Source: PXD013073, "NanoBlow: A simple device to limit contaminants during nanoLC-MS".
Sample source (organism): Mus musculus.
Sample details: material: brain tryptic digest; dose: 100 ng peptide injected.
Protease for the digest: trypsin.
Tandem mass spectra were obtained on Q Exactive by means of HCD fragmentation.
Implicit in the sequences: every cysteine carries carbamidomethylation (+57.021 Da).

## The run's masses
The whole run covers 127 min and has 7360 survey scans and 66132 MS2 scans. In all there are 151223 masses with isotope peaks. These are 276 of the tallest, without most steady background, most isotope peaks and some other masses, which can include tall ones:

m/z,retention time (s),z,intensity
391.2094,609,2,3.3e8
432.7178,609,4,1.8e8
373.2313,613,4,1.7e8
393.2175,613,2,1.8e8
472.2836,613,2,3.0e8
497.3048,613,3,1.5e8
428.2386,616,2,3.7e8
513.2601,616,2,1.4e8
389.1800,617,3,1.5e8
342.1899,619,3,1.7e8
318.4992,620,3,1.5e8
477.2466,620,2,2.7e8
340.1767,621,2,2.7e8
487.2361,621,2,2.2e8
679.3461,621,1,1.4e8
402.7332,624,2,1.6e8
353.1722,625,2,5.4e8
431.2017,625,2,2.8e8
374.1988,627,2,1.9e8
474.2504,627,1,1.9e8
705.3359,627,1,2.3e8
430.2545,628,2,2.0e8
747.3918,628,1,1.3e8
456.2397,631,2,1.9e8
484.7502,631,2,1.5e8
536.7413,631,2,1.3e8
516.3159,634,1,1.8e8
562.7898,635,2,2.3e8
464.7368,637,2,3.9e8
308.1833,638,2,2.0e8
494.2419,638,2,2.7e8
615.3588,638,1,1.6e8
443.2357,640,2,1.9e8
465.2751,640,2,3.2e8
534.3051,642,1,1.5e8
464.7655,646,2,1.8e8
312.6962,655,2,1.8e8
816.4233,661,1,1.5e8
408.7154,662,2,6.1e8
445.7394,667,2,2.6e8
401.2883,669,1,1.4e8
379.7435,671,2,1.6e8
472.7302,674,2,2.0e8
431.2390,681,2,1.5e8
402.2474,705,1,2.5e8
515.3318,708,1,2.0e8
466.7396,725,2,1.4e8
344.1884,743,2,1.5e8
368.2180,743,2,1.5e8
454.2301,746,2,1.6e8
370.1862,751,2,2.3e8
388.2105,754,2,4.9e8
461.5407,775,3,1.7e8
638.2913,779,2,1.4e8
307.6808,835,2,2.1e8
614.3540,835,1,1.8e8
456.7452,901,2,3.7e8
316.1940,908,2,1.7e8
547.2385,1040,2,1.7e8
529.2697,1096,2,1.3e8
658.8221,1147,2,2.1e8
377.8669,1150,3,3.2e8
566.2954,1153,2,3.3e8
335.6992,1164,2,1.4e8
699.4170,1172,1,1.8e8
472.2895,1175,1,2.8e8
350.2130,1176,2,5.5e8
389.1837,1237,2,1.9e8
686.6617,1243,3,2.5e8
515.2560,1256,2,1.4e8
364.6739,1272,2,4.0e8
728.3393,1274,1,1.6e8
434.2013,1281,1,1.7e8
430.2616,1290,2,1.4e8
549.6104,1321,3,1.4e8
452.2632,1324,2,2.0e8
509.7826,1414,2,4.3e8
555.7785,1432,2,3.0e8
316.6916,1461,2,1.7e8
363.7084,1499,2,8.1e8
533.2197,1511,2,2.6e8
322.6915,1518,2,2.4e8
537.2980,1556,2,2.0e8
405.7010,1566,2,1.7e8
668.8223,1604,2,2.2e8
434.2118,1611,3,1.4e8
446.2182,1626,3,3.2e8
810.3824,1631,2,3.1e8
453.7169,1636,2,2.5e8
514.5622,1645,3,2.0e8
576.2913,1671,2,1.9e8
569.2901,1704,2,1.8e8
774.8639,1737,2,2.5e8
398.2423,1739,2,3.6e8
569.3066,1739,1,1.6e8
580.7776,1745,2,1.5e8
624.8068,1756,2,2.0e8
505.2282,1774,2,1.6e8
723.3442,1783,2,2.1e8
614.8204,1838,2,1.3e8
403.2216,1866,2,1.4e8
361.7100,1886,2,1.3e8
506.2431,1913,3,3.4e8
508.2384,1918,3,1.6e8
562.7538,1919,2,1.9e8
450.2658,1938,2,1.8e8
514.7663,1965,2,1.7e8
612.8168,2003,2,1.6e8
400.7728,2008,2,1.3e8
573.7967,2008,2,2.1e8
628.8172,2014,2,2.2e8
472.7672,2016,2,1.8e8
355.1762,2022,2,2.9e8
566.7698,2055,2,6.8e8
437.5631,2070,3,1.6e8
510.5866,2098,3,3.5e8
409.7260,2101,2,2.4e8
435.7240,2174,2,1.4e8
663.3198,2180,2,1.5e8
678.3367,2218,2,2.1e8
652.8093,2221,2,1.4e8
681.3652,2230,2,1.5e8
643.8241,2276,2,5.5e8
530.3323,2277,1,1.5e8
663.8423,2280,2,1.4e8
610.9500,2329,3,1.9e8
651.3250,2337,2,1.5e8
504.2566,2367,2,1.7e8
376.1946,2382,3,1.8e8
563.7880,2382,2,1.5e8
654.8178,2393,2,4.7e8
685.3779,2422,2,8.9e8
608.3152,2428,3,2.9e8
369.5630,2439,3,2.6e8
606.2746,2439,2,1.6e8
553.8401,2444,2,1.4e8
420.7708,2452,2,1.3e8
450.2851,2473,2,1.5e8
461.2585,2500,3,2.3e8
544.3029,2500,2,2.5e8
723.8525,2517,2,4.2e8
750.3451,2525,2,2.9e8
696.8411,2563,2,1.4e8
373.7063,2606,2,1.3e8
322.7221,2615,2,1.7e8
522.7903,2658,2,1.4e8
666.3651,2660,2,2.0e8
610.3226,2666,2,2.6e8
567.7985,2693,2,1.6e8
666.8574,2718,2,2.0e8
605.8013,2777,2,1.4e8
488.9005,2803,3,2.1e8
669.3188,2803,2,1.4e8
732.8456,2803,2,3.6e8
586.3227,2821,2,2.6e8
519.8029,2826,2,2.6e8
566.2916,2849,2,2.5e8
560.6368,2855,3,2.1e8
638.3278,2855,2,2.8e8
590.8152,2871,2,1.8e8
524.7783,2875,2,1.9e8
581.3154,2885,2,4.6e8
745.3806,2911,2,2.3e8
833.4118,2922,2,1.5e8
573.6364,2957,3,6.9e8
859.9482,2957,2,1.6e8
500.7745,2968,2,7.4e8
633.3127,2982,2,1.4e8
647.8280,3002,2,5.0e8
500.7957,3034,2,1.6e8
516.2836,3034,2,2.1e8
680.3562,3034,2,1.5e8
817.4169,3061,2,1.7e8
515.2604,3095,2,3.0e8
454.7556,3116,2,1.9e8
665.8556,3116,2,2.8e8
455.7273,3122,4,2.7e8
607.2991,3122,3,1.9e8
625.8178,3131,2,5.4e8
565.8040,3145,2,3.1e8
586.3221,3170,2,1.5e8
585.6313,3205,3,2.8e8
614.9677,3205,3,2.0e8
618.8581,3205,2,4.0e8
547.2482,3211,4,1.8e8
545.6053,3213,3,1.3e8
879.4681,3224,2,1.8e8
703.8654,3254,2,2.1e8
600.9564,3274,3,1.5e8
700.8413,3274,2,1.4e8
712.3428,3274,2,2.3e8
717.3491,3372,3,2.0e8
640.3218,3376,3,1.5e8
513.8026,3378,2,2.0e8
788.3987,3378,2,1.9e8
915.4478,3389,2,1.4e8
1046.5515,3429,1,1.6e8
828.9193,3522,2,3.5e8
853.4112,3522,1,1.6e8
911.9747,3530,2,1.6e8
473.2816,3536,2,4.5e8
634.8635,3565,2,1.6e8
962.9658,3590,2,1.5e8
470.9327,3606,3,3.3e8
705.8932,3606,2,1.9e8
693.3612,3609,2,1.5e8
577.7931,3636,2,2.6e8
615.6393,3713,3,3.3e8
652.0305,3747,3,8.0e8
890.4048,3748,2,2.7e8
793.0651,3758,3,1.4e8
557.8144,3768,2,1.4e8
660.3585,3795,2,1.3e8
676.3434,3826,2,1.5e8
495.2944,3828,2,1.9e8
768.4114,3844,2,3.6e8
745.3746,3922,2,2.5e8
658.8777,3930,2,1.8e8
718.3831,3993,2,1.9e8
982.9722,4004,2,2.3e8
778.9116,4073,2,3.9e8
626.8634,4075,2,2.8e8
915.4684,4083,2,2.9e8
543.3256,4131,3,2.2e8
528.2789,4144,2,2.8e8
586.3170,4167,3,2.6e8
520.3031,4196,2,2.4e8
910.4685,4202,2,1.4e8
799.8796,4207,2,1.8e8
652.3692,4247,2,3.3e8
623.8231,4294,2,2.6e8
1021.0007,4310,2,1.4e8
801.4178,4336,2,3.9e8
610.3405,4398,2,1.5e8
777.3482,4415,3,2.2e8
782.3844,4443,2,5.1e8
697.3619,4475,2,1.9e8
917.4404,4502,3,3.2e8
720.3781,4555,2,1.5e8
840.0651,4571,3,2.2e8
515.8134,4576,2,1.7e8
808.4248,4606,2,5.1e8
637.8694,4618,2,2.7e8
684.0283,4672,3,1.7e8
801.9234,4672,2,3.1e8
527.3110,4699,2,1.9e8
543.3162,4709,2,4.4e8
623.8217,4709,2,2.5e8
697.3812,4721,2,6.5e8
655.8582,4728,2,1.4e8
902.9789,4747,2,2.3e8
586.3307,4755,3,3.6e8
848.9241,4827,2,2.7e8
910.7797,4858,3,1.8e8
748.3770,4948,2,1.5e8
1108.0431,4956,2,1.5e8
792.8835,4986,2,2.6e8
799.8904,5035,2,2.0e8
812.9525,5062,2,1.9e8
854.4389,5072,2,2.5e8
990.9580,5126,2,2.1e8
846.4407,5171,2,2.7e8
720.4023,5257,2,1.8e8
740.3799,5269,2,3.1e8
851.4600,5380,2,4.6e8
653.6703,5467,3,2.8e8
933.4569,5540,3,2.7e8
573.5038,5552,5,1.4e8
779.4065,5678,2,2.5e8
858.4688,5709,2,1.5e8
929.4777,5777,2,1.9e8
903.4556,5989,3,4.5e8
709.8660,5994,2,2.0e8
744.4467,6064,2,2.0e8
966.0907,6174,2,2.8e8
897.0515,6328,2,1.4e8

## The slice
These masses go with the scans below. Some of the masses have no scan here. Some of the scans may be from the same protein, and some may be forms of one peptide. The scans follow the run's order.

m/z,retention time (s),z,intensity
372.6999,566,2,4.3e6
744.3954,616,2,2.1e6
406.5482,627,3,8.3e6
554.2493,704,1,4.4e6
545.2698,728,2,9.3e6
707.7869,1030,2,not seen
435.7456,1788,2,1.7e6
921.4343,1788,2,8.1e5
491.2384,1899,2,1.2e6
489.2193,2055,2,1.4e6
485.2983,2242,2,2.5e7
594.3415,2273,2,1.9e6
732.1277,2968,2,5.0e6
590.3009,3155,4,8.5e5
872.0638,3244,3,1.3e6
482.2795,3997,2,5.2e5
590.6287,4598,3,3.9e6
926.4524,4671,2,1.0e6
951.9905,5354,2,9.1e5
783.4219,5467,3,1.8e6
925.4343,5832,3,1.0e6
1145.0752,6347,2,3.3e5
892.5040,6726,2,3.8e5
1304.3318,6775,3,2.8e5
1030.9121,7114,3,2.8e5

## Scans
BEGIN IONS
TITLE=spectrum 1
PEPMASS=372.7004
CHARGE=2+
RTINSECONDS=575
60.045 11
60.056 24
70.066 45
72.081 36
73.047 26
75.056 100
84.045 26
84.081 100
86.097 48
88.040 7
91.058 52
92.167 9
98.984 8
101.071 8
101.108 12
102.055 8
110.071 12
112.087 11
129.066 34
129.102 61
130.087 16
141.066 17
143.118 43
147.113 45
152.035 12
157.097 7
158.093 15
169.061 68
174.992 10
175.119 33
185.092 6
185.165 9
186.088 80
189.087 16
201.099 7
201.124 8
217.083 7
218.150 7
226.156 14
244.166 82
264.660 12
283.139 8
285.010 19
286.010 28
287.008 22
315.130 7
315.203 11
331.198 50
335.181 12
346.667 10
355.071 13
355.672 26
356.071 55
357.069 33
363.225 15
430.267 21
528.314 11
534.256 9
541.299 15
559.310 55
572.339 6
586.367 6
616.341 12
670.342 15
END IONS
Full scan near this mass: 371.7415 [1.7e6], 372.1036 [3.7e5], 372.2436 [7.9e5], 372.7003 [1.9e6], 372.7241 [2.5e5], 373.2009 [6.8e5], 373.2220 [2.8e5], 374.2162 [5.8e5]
Best match: GQEVSPK
Probability: 99%
Protein: Ubiquitin carboxyl-terminal hydrolase isozyme L1 (Uchl1, Q9R0P9)
Annotated peaks: 60.045 S immonium | 70.066 P immonium | 72.081 V immonium | 84.045 E-H2O immonium | 84.081 K-NH3 immonium | 101.071 Q immonium | 101.108 K immonium | 102.055 E immonium | 129.102 y1-H2O | 130.087 y1-NH3 | 147.113 y1 | 158.093 a2 | 169.061 b2-NH3 | 186.088 b2 | 226.156 y2-H2O | 244.166 y2 | 315.130 b3 | 331.198 y3 | 335.181 y6-H2O++ | 430.267 y4 | 541.299 y5-H2O | 559.310 y5 | 670.342 y6-NH3

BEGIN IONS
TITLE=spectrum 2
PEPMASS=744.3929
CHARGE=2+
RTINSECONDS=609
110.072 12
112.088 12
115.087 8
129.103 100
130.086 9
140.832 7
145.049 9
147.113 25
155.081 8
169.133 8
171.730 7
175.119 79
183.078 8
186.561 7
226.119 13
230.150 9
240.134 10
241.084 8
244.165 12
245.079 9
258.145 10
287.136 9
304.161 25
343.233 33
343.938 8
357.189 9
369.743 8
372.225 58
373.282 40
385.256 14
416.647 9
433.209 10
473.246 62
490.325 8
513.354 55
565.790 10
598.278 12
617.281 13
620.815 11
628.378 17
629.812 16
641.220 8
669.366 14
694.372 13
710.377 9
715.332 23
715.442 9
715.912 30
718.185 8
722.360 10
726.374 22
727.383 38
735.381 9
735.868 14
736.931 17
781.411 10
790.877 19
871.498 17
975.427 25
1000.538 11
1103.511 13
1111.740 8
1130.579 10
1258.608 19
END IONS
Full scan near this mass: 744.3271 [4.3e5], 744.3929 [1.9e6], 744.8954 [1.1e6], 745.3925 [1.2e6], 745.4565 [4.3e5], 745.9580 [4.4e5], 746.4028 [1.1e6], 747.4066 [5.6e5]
Best match: TKEEEKDDKPIR
Probability: 98%
Protein: 26S proteasome regulatory subunit 7 (Psmc2, P46471)
Annotated peaks: 112.088 R-NH3 immonium | 175.119 y1 | 230.150 b2 | 385.256 y3 | 513.354 y4 | 617.281 b5 | 620.815 y10-H2O++ | 628.378 y5 | 629.812 y10++ | 726.374 y6-NH3 | 735.381 parent-H2O++ | 735.868 parent-NH3++ | 871.498 y7 | 975.427 b8 | 1000.538 y8 | 1103.511 b9 | 1258.608 y10

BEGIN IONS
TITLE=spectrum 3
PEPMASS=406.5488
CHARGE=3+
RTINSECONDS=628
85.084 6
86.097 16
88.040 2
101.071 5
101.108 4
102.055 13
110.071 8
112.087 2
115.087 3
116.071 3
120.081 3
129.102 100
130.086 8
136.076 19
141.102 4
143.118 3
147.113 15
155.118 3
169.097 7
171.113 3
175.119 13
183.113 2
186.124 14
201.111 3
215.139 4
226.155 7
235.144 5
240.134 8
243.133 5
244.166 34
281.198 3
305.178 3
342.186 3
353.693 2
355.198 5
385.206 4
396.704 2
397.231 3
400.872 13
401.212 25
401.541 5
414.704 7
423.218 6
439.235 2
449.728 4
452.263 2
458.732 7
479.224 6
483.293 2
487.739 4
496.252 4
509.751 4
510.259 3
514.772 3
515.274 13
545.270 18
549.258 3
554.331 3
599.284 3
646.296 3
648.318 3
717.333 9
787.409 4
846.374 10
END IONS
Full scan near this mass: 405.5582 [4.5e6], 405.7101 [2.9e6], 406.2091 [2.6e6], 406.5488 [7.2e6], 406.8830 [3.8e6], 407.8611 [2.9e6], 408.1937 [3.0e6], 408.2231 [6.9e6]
Best match: KANRPYDEPK
Probability: 99%
Protein: Calretinin (Calb2, Q08331)
Annotated peaks: 88.040 D immonium | 101.108 a1 | 102.055 E immonium | 112.087 R-NH3 immonium | 129.102 y1-H2O | 130.086 y1-NH3 | 136.076 Y immonium | 147.113 y1 | 183.113 b2-NH3 | 226.155 y2-H2O | 244.166 y2 | 342.186 int. ANR | 355.198 y3-H2O | 400.872 parent-NH3+++ | 414.704 b7-NH3++ | 423.218 b7++ | 479.224 b8-NH3++ | 487.739 b8++ | 509.751 y8++ | 545.270 y9++

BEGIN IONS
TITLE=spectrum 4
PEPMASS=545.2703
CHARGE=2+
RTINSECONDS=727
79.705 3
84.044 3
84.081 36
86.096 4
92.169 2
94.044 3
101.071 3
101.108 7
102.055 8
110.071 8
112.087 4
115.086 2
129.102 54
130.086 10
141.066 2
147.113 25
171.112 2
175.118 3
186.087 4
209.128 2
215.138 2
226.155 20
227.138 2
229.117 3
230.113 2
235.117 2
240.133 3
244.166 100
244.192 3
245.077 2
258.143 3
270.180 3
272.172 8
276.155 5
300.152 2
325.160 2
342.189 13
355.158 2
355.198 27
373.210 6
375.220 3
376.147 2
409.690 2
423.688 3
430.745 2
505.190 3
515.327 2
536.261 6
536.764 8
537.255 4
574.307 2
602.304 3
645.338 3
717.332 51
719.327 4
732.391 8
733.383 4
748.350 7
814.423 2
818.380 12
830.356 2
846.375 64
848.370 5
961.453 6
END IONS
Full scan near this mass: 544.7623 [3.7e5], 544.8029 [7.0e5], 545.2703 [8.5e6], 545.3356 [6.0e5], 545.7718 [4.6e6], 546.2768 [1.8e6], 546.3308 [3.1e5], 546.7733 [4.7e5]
Compared with scan 3, this peptide measures about 128.10 Da lighter. Shared peaks include scan 3's y1 and y2. Shifted by that mass, divided by the ion's charge: scan 3's b8++ to 423.688 (b7++ here).
Best match: ANRPYDEPK
Probability: 99%
Protein: Calretinin (Calb2, Q08331)
Annotated peaks: 84.044 E-H2O immonium | 84.081 K-NH3 immonium | 101.108 K immonium | 102.055 E immonium | 112.087 R-NH3 immonium | 129.102 y1-H2O | 130.086 y1-NH3 | 147.113 y1 | 186.087 b2 | 226.155 y2-H2O | 227.138 y2-NH3 | 244.166 y2 | 245.077 int. DE | 325.160 b3-NH3 | 342.189 b3 | 355.198 y3-H2O | 373.210 y3 | 423.688 b7++ | 505.190 int. PYDE | 536.261 parent-H2O++ | 574.307 a5 | 602.304 b5 | 717.332 b6 | 748.350 y6 | 818.380 a7 | 846.375 b7

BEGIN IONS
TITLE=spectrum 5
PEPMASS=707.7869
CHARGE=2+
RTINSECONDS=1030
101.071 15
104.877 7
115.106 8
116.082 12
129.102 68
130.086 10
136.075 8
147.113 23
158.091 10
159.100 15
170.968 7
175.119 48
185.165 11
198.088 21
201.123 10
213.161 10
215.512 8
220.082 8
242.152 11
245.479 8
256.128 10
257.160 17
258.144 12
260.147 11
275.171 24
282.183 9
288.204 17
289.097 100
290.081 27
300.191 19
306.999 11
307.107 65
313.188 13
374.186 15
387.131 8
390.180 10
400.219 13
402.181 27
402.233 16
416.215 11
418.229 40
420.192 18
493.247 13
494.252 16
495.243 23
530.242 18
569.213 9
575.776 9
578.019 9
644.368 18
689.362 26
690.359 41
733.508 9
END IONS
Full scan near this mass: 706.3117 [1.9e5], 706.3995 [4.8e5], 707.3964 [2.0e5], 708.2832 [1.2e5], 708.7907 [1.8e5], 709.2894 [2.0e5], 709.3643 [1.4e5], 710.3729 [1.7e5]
Best match: not identified

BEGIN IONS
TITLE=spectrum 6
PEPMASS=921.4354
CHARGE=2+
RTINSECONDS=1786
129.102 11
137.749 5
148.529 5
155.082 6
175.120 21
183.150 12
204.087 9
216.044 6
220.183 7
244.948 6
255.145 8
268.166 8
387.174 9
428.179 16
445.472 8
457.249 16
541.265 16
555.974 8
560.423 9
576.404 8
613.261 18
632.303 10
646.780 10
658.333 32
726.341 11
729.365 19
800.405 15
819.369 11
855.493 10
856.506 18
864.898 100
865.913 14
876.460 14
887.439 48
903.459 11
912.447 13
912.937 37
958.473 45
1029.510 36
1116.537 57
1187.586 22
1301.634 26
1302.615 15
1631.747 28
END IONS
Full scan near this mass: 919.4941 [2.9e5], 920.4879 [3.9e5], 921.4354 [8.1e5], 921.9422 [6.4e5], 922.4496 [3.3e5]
Best match: LPGGTDNASAASAAGGSGPQR
Probability: 99%
Protein: Neuronal pentraxin receptor (Nptxr, Q99J85)
Annotated peaks: 155.082 int. PG | 175.120 y1 | 183.150 a2 | 268.166 b3 | 428.179 int. PGGTD | 457.249 y4 | 541.265 b6 | 658.333 y7 | 726.341 b8 | 729.365 y8 | 800.405 y9 | 864.898 y20++ | 887.439 y10 | 912.447 parent-H2O++ | 912.937 parent-NH3++ | 958.473 y11 | 1029.510 y12 | 1116.537 y13 | 1187.586 y14 | 1301.634 y15 | 1631.747 y19

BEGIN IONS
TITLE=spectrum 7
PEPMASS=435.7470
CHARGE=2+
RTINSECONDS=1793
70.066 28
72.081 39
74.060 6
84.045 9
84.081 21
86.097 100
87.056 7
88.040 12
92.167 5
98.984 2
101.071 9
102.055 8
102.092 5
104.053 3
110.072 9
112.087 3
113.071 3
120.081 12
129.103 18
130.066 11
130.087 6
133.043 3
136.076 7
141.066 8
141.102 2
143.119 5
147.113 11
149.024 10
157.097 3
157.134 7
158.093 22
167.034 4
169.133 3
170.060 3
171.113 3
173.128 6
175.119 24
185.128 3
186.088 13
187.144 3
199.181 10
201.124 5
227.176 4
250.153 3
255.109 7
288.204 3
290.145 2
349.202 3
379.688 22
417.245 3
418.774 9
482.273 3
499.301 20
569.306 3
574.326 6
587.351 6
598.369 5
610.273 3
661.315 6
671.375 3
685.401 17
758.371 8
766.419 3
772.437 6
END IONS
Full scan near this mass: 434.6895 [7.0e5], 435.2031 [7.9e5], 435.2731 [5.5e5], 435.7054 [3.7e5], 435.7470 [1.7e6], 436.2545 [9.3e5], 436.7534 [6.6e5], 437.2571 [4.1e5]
Best match: NASVPNLR
Probability: 99%
Protein: Mitochondrial fission regulator 1-like (Mtfr1l, Q9CWE0)
Annotated peaks: 70.066 P immonium | 72.081 V immonium | 86.097 L/I immonium | 87.056 a1 | 112.087 R-NH3 immonium | 158.093 a2 | 175.119 y1 | 186.088 b2 | 250.153 y4++ | 255.109 b3-H2O | 288.204 y2 | 482.273 y4-NH3 | 499.301 y4 | 598.369 y5 | 685.401 y6

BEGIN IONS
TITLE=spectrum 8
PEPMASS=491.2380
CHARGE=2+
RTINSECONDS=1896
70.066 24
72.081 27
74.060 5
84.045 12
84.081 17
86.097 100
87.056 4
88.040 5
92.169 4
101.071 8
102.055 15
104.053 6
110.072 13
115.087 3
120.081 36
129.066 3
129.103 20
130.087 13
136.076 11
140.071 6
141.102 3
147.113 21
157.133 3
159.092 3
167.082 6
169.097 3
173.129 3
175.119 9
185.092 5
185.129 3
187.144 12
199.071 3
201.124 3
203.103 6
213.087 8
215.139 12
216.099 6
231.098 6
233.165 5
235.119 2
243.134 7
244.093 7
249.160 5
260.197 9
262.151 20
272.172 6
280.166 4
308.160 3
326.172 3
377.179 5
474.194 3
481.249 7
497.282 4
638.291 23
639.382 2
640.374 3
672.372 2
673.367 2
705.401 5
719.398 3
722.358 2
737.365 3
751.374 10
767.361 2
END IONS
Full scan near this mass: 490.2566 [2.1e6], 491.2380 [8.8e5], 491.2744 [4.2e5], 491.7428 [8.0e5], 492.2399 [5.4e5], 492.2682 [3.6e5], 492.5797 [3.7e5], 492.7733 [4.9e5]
Best match: ETLFNDSR
Probability: 98%
Protein: GRIP1-associated protein 1 (Gripap1, Q8VD04)
Annotated peaks: 74.060 T immonium | 84.045 E-H2O immonium | 86.097 L/I immonium | 87.056 N immonium | 88.040 D immonium | 102.055 a1 | 120.081 F immonium | 175.119 y1 | 187.144 int. TL-CO | 203.103 a2 | 213.087 b2-H2O | 215.139 int. TL | 231.098 b2 | 262.151 y2 | 326.172 b3-H2O | 377.179 y3 | 474.194 y4-NH3 | 638.291 y5 | 751.374 y6

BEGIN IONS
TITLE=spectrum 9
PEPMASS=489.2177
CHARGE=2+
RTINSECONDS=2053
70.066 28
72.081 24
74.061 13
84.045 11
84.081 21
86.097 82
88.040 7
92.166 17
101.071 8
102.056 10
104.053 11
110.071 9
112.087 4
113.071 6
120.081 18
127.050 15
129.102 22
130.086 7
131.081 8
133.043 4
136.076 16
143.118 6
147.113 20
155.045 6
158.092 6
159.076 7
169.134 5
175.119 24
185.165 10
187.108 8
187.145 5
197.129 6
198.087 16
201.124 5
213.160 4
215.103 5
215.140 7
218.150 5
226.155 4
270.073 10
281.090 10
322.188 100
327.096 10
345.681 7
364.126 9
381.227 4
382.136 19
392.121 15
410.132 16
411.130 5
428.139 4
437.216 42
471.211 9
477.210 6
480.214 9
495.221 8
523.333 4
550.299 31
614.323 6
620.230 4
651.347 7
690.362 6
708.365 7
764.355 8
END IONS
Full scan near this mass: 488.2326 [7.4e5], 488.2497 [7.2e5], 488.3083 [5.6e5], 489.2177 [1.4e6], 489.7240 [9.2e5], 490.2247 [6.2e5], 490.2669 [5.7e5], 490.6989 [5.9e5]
Best match: N[-17.0265]GDGTIDFR
Probability: 70%
Protein: Neurocalcin-delta (Ncald, Q91X97) (or a close relative), if the peptide is right
Annotated peaks: 74.061 T immonium | 86.097 L/I immonium | 88.040 D immonium | 112.087 R-NH3 immonium | 120.081 F immonium | 127.050 a2 | 131.081 int. GT-CO | 155.045 b2 | 158.092 y1-NH3 | 159.076 int. GT | 175.119 y1 | 187.145 int. TI-CO | 197.129 int. TI-H2O | 215.140 int. TI | 270.073 b3 | 322.188 y2 | 327.096 b4 | 345.681 y6-H2O++ | 410.132 b5-H2O | 428.139 b5 | 437.216 y3 | 480.214 parent-H2O++ | 550.299 y4 | 651.347 y5 | 690.362 y6-H2O | 708.365 y6

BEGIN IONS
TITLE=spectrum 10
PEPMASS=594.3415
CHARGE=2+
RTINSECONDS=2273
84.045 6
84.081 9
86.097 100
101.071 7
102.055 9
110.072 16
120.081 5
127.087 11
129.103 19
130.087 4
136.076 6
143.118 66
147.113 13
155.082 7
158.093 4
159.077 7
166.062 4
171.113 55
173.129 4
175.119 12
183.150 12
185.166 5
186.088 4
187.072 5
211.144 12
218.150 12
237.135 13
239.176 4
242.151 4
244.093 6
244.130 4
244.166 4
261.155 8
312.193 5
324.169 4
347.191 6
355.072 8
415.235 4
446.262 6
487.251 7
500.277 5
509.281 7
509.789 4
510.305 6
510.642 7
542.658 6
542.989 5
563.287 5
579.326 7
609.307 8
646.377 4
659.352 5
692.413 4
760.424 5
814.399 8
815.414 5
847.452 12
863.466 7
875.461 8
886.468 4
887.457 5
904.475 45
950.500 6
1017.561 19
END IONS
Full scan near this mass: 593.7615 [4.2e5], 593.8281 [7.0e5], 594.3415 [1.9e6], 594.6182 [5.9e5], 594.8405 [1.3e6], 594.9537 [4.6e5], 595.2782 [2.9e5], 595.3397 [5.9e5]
Best match: GLLRIM[+15.9949]M[+15.9949]PPK
Probability: 65%
Protein: Heparan sulfate 2-O-sulfotransferase 1 (Hs2st1, Q8R3H7), if the peptide is right
Annotated peaks: 84.081 K-NH3 immonium | 86.097 L/I immonium | 129.103 y1-H2O | 130.087 y1-NH3 | 143.118 a2 | 147.113 y1 | 171.113 b2 | 244.166 y2 | 509.281 y8++ | 847.452 b7 | 887.457 y7-NH3 | 904.475 y7 | 1017.561 y8

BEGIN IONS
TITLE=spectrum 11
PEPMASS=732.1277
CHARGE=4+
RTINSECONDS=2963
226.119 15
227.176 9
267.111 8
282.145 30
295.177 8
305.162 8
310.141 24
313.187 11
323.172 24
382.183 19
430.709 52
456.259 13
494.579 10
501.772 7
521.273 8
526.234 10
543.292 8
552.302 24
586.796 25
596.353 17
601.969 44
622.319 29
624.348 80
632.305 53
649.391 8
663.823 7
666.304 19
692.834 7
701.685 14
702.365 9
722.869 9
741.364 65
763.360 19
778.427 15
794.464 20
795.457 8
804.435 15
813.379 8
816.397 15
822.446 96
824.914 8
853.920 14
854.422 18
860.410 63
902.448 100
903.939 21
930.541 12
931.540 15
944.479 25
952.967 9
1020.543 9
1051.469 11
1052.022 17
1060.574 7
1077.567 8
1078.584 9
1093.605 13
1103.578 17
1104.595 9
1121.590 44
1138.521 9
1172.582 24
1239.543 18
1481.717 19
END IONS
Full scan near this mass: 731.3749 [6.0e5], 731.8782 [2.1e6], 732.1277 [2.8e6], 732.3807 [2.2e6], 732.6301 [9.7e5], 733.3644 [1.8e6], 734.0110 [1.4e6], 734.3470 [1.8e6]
Best match: RPTTPAPTPTTPPQPPDPSKPPPGPMQH selected as M+1
Probability: 90%
Annotated peaks: 226.119 int. PQ | 267.111 y2-NH3 | 295.177 int. PSK-H2O | 310.141 int. PPD | 313.187 int. PSK | 323.172 int. PPQ | 382.183 y7++ | 430.709 y8++ | 456.259 b4 | 494.579 y14+++ | 501.772 b10-H2O++ | 552.302 b11-H2O++ | 586.796 y11++ | 596.353 a6 | 601.969 y17+++ | 622.319 int. PTTPPQ | 624.348 b6 | 632.305 int. PPQPPD | 666.304 y6 | 692.834 y13++ | 701.685 y20+++ | 741.364 y14++ | 763.360 y7 | 804.435 b8-H2O | 822.446 b8 | 853.920 y16++ | 854.422 y16++ isotope | 860.410 y8 | 902.448 y17++ | 952.967 y18++ | 1020.543 b10 | 1052.022 y20++ | 1093.605 a11 | 1103.578 b11-H2O | 1121.590 b11 | 1172.582 y11 | 1481.717 y14

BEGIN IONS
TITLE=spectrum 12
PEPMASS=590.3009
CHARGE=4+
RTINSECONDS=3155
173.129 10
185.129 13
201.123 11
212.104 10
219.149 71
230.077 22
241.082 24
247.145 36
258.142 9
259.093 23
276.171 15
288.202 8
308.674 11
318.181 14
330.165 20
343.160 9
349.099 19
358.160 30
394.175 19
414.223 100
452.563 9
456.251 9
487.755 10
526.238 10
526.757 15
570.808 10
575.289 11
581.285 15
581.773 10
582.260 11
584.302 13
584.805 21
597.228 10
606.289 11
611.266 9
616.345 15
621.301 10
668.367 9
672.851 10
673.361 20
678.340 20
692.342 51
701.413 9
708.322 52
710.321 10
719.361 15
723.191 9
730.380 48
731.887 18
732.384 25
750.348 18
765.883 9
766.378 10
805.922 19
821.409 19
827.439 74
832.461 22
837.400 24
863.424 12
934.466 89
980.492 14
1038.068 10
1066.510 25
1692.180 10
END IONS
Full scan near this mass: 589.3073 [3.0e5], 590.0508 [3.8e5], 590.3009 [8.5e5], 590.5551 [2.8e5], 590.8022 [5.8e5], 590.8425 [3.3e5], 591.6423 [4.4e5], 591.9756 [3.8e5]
Best match: EISTDGLGGGDCLKKPGGAGEARL
Probability: 90%
Alternative assignments: TDHGADIVSRPPHFPGGPSLGSR selected as M+1 - 5%
Protein: 1-acyl-sn-glycerol-3-phosphate acyltransferase alpha (Agpat1, O35083)
Annotated peaks (top candidate): 212.104 int. PGG | 230.077 int. GGD | 288.202 y2 | 308.674 y6++ | 330.165 b3 | 343.160 int. DGLG | 414.223 y9++ | 616.345 y6 | 673.361 y7 | 730.380 y8 | 766.378 b15++ | 827.439 y9 | 863.424 b18-NH3++

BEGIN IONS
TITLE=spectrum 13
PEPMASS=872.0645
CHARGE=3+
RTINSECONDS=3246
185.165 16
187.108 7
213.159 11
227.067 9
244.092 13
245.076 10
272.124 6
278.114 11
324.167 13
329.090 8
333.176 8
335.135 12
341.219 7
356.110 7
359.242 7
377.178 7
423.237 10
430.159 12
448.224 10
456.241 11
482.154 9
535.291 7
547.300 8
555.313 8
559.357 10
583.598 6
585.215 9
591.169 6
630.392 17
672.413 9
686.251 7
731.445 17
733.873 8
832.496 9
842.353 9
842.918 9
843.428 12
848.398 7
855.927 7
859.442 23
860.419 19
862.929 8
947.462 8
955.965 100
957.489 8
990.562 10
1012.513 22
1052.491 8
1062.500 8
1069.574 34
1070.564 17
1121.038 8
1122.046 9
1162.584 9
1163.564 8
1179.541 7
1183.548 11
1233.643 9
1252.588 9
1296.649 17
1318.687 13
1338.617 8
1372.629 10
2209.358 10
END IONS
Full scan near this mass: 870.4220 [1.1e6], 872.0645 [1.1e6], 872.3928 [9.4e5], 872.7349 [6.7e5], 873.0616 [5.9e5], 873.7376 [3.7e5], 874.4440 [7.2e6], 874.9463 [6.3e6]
Best match: EDEGCLPEGGEDEKPLPSQPFQR
Probability: 90%
Protein: Potassium voltage-gated channel subfamily A member 6 (Kcna6, Q61923)
Annotated peaks: 227.067 b2-H2O | 244.092 int. EGG | 245.076 b2 | 356.110 b3-H2O | 535.291 y9++ | 547.300 y4 | 585.215 int. PEGGED | 591.169 b5 | 686.251 b6-H2O | 842.918 y15++ | 859.442 y7 | 947.462 y17-NH3++ | 955.965 y17++ | 1012.513 y18++ | 1069.574 y9 | 1121.038 y20++

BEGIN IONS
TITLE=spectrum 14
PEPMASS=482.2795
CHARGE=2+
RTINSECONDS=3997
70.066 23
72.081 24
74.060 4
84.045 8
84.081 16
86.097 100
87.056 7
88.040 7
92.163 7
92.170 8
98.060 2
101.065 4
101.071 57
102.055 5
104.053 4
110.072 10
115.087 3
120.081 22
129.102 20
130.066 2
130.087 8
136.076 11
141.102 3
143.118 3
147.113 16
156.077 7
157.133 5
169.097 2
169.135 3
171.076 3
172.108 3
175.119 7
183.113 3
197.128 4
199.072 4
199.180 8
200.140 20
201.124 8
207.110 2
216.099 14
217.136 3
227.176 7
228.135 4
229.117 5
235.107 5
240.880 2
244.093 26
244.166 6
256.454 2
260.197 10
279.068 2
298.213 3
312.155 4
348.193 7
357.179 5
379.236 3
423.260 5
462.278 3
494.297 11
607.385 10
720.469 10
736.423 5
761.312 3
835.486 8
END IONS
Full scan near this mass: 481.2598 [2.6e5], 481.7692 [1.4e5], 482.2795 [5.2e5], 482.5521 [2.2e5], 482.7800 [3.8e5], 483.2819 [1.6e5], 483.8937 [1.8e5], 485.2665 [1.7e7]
Best match: QVELLAYK
Probability: 95%
Protein: Pericentrin (Pcnt, P48725)
Annotated peaks: 72.081 V immonium | 84.045 E-H2O immonium | 84.081 K-NH3 immonium | 86.097 L/I immonium | 101.071 a1 | 102.055 E immonium | 129.102 y1-H2O | 130.087 y1-NH3 | 136.076 Y immonium | 147.113 y1 | 199.180 int. LL-CO | 200.140 a2 | 201.124 int. VE-CO | 227.176 int. LL | 228.135 b2 | 229.117 int. VE | 235.107 int. AY | 298.213 int. LLA | 348.193 int. LAY | 357.179 b3 | 494.297 y4 | 607.385 y5 | 736.423 y6 | 835.486 y7

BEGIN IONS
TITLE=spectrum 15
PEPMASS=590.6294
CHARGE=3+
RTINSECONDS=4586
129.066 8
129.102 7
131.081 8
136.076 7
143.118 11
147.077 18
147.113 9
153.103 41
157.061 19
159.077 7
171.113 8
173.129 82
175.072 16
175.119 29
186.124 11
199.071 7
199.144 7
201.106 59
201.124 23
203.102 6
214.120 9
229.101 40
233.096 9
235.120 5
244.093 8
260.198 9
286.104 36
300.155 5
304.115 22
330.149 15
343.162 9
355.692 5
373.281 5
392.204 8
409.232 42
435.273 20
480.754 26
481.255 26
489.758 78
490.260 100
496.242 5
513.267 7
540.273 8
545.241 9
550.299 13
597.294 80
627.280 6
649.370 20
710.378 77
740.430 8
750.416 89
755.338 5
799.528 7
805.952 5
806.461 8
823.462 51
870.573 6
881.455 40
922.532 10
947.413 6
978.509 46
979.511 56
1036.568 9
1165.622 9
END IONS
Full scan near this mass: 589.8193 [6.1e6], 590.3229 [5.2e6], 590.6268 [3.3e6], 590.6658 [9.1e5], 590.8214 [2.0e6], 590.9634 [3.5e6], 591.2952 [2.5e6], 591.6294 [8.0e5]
Best match: SSEMGIENVILGMPHR
Probability: 99%
Protein: 2-oxoglutarate dehydrogenase-like, mitochondrial (Ogdhl, B2RXT3)
Annotated peaks: 147.077 a2 | 157.061 b2-H2O | 175.072 b2 | 175.119 y1 | 286.104 b3-H2O | 300.155 int. GIE | 304.115 b3 | 343.162 int. ENV | 355.692 y6++ | 392.204 y3-NH3 | 409.232 y3 | 540.273 y4 | 597.294 y5 | 710.378 y6 | 823.462 y7 | 922.532 y8 | 947.413 b9 | 1036.568 y9 | 1165.622 y10

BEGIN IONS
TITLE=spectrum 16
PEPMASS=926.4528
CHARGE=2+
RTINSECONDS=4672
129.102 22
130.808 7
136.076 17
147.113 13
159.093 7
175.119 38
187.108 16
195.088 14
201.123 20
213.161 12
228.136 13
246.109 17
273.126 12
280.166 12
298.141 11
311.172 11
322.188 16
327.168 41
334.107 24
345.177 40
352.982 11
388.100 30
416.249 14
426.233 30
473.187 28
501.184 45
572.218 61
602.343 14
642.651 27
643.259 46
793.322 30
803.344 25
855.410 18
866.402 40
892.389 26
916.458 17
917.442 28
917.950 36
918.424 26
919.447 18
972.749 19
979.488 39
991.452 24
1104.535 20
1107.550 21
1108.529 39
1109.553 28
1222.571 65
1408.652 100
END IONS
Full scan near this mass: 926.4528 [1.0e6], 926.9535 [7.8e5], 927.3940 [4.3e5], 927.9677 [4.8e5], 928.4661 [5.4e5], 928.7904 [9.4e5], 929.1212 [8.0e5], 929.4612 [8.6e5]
Best match: VSGTVWNEIDDSQVFR
Probability: 99%
Protein: Disheveled-associated activator of morphogenesis 2 (Daam2, Q80U19)
Annotated peaks: 159.093 W immonium | 175.119 y1 | 187.108 b2 | 201.123 int. TV | 228.136 int. QV | 246.109 int. SGT | 322.188 y2 | 327.168 b4-H2O | 345.177 b4 | 426.233 b5-H2O | 473.187 int. EIDD | 866.402 y7 | 917.442 parent-H2O++ | 917.950 parent-H2O++ isotope | 979.488 y8 | 1108.529 y9 | 1222.571 y10 | 1408.652 y11

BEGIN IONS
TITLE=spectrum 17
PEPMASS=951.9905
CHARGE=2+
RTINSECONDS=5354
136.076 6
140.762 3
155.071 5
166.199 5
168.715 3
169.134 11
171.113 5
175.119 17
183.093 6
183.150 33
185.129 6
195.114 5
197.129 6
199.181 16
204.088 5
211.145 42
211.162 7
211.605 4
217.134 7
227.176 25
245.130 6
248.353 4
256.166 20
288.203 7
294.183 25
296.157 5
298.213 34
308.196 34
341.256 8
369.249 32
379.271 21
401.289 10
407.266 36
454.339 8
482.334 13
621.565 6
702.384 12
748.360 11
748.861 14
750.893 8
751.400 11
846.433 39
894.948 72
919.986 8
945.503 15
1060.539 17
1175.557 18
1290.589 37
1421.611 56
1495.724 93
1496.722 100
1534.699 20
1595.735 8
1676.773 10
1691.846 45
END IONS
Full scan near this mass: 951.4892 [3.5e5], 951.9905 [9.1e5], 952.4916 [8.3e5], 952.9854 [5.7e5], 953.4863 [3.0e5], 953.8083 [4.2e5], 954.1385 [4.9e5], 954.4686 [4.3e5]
Best match: LLAALMDDDVGSGEDLLR
Probability: 99%
Protein: Talin-2 (Tln2, Q71LX4)
Annotated peaks: 175.119 y1 | 199.181 a2 | 227.176 b2 | 256.166 int. LAA | 288.203 y2 | 298.213 b3 | 341.256 a4 | 369.249 b4 | 401.289 y3 | 454.339 a5 | 482.334 b5 | 702.384 y6 | 846.433 y8 | 945.503 y9 | 1060.539 y10 | 1175.557 y11 | 1290.589 y12 | 1421.611 y13 | 1534.699 y14 | 1676.773 y16

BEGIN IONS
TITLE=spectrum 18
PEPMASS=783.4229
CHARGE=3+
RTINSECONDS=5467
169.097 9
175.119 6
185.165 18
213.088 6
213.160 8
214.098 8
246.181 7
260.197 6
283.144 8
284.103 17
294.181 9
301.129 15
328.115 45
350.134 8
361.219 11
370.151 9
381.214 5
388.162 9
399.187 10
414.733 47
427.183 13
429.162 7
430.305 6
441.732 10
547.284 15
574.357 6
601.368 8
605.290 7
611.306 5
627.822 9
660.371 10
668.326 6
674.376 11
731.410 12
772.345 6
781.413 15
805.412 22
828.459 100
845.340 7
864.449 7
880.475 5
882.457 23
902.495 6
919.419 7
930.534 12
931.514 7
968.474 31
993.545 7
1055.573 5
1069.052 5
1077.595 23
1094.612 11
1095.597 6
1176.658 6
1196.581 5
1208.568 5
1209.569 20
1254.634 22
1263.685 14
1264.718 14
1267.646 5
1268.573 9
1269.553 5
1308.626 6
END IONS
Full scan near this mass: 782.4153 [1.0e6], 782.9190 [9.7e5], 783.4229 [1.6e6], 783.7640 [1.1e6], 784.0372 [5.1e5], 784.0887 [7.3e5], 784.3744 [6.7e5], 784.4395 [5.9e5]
Best match: VLPPVSTEGLTPDDVPALADSVR
Probability: 90%
Protein: 1-acyl-sn-glycerol-3-phosphate acyltransferase alpha (Agpat1, O35083)
Annotated peaks: 175.119 y1 | 185.165 a2 | 213.160 b2 | 294.181 int. PPV | 328.115 int. PDD | 361.219 y3 | 381.214 int. PPVS | 414.733 y8++ | 427.183 int. PDDV | 429.162 int. TPDD | 547.284 y5 | 611.306 int. PPVSTE | 627.822 y12++ | 660.371 y6 | 731.410 y7 | 828.459 y8 | 880.475 b9 | 1094.612 b11 | 1254.634 y12
Looks chimeric with: WNSVFDQLTQVVK/2 at m/z 782.42, with 246.181 y2 | 301.129 b2 | 388.162 b3 | 574.357 y5 | 1077.595 y9 | 1176.658 y10

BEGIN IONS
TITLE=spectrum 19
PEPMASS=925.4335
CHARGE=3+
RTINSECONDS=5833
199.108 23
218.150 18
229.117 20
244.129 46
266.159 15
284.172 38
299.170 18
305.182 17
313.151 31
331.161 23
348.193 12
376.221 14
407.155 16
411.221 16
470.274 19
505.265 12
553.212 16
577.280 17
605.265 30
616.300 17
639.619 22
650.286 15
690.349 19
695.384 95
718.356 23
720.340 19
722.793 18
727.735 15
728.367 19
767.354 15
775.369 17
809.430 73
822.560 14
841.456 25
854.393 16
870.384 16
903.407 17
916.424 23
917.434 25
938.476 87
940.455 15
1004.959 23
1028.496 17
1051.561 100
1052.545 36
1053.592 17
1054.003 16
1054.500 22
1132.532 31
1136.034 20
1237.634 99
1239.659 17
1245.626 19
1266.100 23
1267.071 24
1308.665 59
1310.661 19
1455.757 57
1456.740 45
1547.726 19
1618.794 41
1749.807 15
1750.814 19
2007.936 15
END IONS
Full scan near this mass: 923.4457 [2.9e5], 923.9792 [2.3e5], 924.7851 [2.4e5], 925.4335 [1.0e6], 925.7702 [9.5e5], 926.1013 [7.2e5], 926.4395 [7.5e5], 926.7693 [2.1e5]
Best match: SGVSSSYVEEMYFAWLENPQSVHK
Probability: 99%
Protein: 2-oxoglutarate dehydrogenase-like, mitochondrial (Ogdhl, B2RXT3)
Annotated peaks: 229.117 int. VE | 244.129 b3 | 266.159 y2-H2O | 284.172 y2 | 313.151 b4-H2O | 331.161 b4 | 348.193 y6++ | 470.274 y4 | 650.286 b7-H2O | 695.384 y6 | 728.367 y12++ | 767.354 b8 | 809.430 y7 | 938.476 y8 | 1051.561 y9 | 1054.003 y17++ | 1054.500 y17++ isotope | 1237.634 y10 | 1266.100 y21++ | 1308.665 y11 | 1455.757 y12 | 1618.794 y13 | 1749.807 y14 | 1750.814 y14 isotope | 2007.936 y16

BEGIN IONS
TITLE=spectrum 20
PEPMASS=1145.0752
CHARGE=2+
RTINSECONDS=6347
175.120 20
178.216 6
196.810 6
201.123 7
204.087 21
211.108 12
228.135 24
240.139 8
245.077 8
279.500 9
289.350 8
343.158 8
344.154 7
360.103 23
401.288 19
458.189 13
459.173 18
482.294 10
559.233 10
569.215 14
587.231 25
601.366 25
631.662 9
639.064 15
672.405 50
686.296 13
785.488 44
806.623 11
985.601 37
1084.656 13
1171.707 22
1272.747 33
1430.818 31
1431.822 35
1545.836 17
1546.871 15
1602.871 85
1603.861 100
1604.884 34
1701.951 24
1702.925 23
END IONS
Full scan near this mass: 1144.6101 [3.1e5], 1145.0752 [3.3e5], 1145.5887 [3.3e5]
Best match: VQDDEVGDGTTSVTVLAAELLR selected as M+1
Probability: 40%
Protein: T-complex protein 1 subunit beta (Cct2, P80314), if the peptide is right
Annotated peaks: 175.120 y1 | 201.123 int. VT | 211.108 b2-NH3 | 228.135 b2 | 245.077 int. DE | 343.158 b3 | 360.103 int. DDE | 401.288 y3 | 458.189 b4 | 459.173 int. DDEV | 559.233 a5 | 569.215 b5-H2O | 587.231 b5 | 601.366 y5 | 672.405 y6 | 686.296 b6 | 785.488 y7 | 985.601 y9 | 1171.707 y11 | 1272.747 y12 | 1430.818 y14 | 1431.822 y14 isotope | 1545.836 y15 | 1602.871 y16 | 1603.861 y16 isotope | 1701.951 y17

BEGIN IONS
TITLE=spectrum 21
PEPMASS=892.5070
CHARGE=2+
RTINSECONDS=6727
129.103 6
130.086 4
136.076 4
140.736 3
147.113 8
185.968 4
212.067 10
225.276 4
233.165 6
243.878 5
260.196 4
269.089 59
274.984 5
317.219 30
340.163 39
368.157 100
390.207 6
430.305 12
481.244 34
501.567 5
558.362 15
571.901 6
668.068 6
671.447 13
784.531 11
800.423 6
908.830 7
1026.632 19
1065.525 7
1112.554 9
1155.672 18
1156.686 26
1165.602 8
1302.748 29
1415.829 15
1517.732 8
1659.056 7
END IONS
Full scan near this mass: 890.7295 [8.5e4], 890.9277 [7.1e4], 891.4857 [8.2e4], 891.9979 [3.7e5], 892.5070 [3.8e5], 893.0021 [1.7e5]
Best match: YGFLLLLKYPEVEAK selected as M+1
Probability: 25%
Alternative assignments: VQIELGRRDSEIAGLK - 15%
Protein: Cytochrome P450 (Cyp2g1, Q9WV19), if the peptide is right
Annotated peaks (top candidate): 129.103 y1-H2O | 130.086 y1-NH3 | 136.076 Y immonium | 147.113 y1 | 340.163 a3 | 368.157 b3 | 481.244 b4 | 1302.748 y11 | 1415.829 y12

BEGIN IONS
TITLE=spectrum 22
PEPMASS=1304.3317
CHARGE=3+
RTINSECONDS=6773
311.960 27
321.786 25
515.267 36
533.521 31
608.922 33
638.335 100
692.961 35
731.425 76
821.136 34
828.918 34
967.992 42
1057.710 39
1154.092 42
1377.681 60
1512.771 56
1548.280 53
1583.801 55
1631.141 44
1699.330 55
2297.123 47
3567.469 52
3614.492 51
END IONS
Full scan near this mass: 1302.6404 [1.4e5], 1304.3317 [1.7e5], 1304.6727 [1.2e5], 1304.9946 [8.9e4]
Best match: ALCGLTEAAAQ[+0.9840]AAYLVGISDPNSQAGHQGLVDPIQFAR
Probability: 45%
Protein: Talin-2 (Tln2, Q71LX4), if the peptide is right
Annotated peaks: 515.267 b5 | 731.425 y6 | 967.992 y18++ | 1154.092 y22++ | 1512.771 y29++ | 1548.280 y30++ | 1583.801 y31++

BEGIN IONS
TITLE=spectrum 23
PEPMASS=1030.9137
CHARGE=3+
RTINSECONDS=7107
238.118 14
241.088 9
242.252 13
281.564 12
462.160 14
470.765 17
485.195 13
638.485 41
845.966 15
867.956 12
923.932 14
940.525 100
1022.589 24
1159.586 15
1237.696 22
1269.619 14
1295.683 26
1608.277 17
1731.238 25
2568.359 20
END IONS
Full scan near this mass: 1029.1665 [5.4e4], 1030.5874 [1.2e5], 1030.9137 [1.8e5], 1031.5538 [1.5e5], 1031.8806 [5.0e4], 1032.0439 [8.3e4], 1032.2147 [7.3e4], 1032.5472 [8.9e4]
Best match: no confident match

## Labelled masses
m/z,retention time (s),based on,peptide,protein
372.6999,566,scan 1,GQEVSPK,Uchl1
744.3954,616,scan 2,TKEEEKDDKPIR,Psmc2
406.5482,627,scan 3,KANRPYDEPK,Calb2
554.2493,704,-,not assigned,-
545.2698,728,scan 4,ANRPYDEPK,Calb2
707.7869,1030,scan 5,not assigned,-
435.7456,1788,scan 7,NASVPNLR,Mtfr1l
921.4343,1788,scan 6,LPGGTDNASAASAAGGSGPQR,Nptxr
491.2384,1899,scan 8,ETLFNDSR,Gripap1
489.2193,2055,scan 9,N[-17.0265]GDGTIDFR (uncertain),"Ncald (or a close relative), if the peptide is right"
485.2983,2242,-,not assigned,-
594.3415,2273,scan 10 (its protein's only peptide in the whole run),GLLRIM[+15.9949]M[+15.9949]PPK (uncertain),"Hs2st1, if the peptide is right (rests on one peptide)"
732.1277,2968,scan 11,RPTTPAPTPTTPPQPPDPSKPPPGPMQH selected as M+1,-
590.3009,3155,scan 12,EISTDGLGGGDCLKKPGGAGEARL,Agpat1
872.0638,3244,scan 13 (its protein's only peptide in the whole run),EDEGCLPEGGEDEKPLPSQPFQR,Kcna6 (rests on one peptide)
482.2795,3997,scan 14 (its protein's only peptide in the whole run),QVELLAYK,Pcnt (rests on one peptide)
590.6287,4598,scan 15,SSEMGIENVILGMPHR,Ogdhl
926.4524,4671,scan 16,VSGTVWNEIDDSQVFR,Daam2
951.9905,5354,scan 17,LLAALMDDDVGSGEDLLR,Tln2
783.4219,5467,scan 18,VLPPVSTEGLTPDDVPALADSVR,Agpat1
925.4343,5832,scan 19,SGVSSSYVEEMYFAWLENPQSVHK,Ogdhl
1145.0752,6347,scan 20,VQDDEVGDGTTSVTVLAAELLR selected as M+1 (only a guess),"Cct2, if the peptide is right"
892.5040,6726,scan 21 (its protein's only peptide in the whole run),YGFLLLLKYPEVEAK selected as M+1 (only a guess),"Cyp2g1, if the peptide is right (rests on one peptide)"
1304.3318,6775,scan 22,ALCGLTEAAAQ[+0.9840]AAYLVGISDPNSQAGHQGLVDPIQFAR (only a guess),"Tln2, if the peptide is right"
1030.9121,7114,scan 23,not assigned,-

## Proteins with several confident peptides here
- Scans 3 and 4: 2 peptides of Calretinin (Calb2, Q08331). These scans cover residues 142-151 of its 271 residues.
- Scans 12 and 18: 2 peptides of 1-acyl-sn-glycerol-3-phosphate acyltransferase alpha (Agpat1, O35083). These scans cover residues 231-253 and 262-285 of its 285 residues.
- Scans 15 and 19: 2 peptides of 2-oxoglutarate dehydrogenase-like, mitochondrial (Ogdhl, B2RXT3). These scans cover residues 45-68 and 284-299 of its 1010 residues.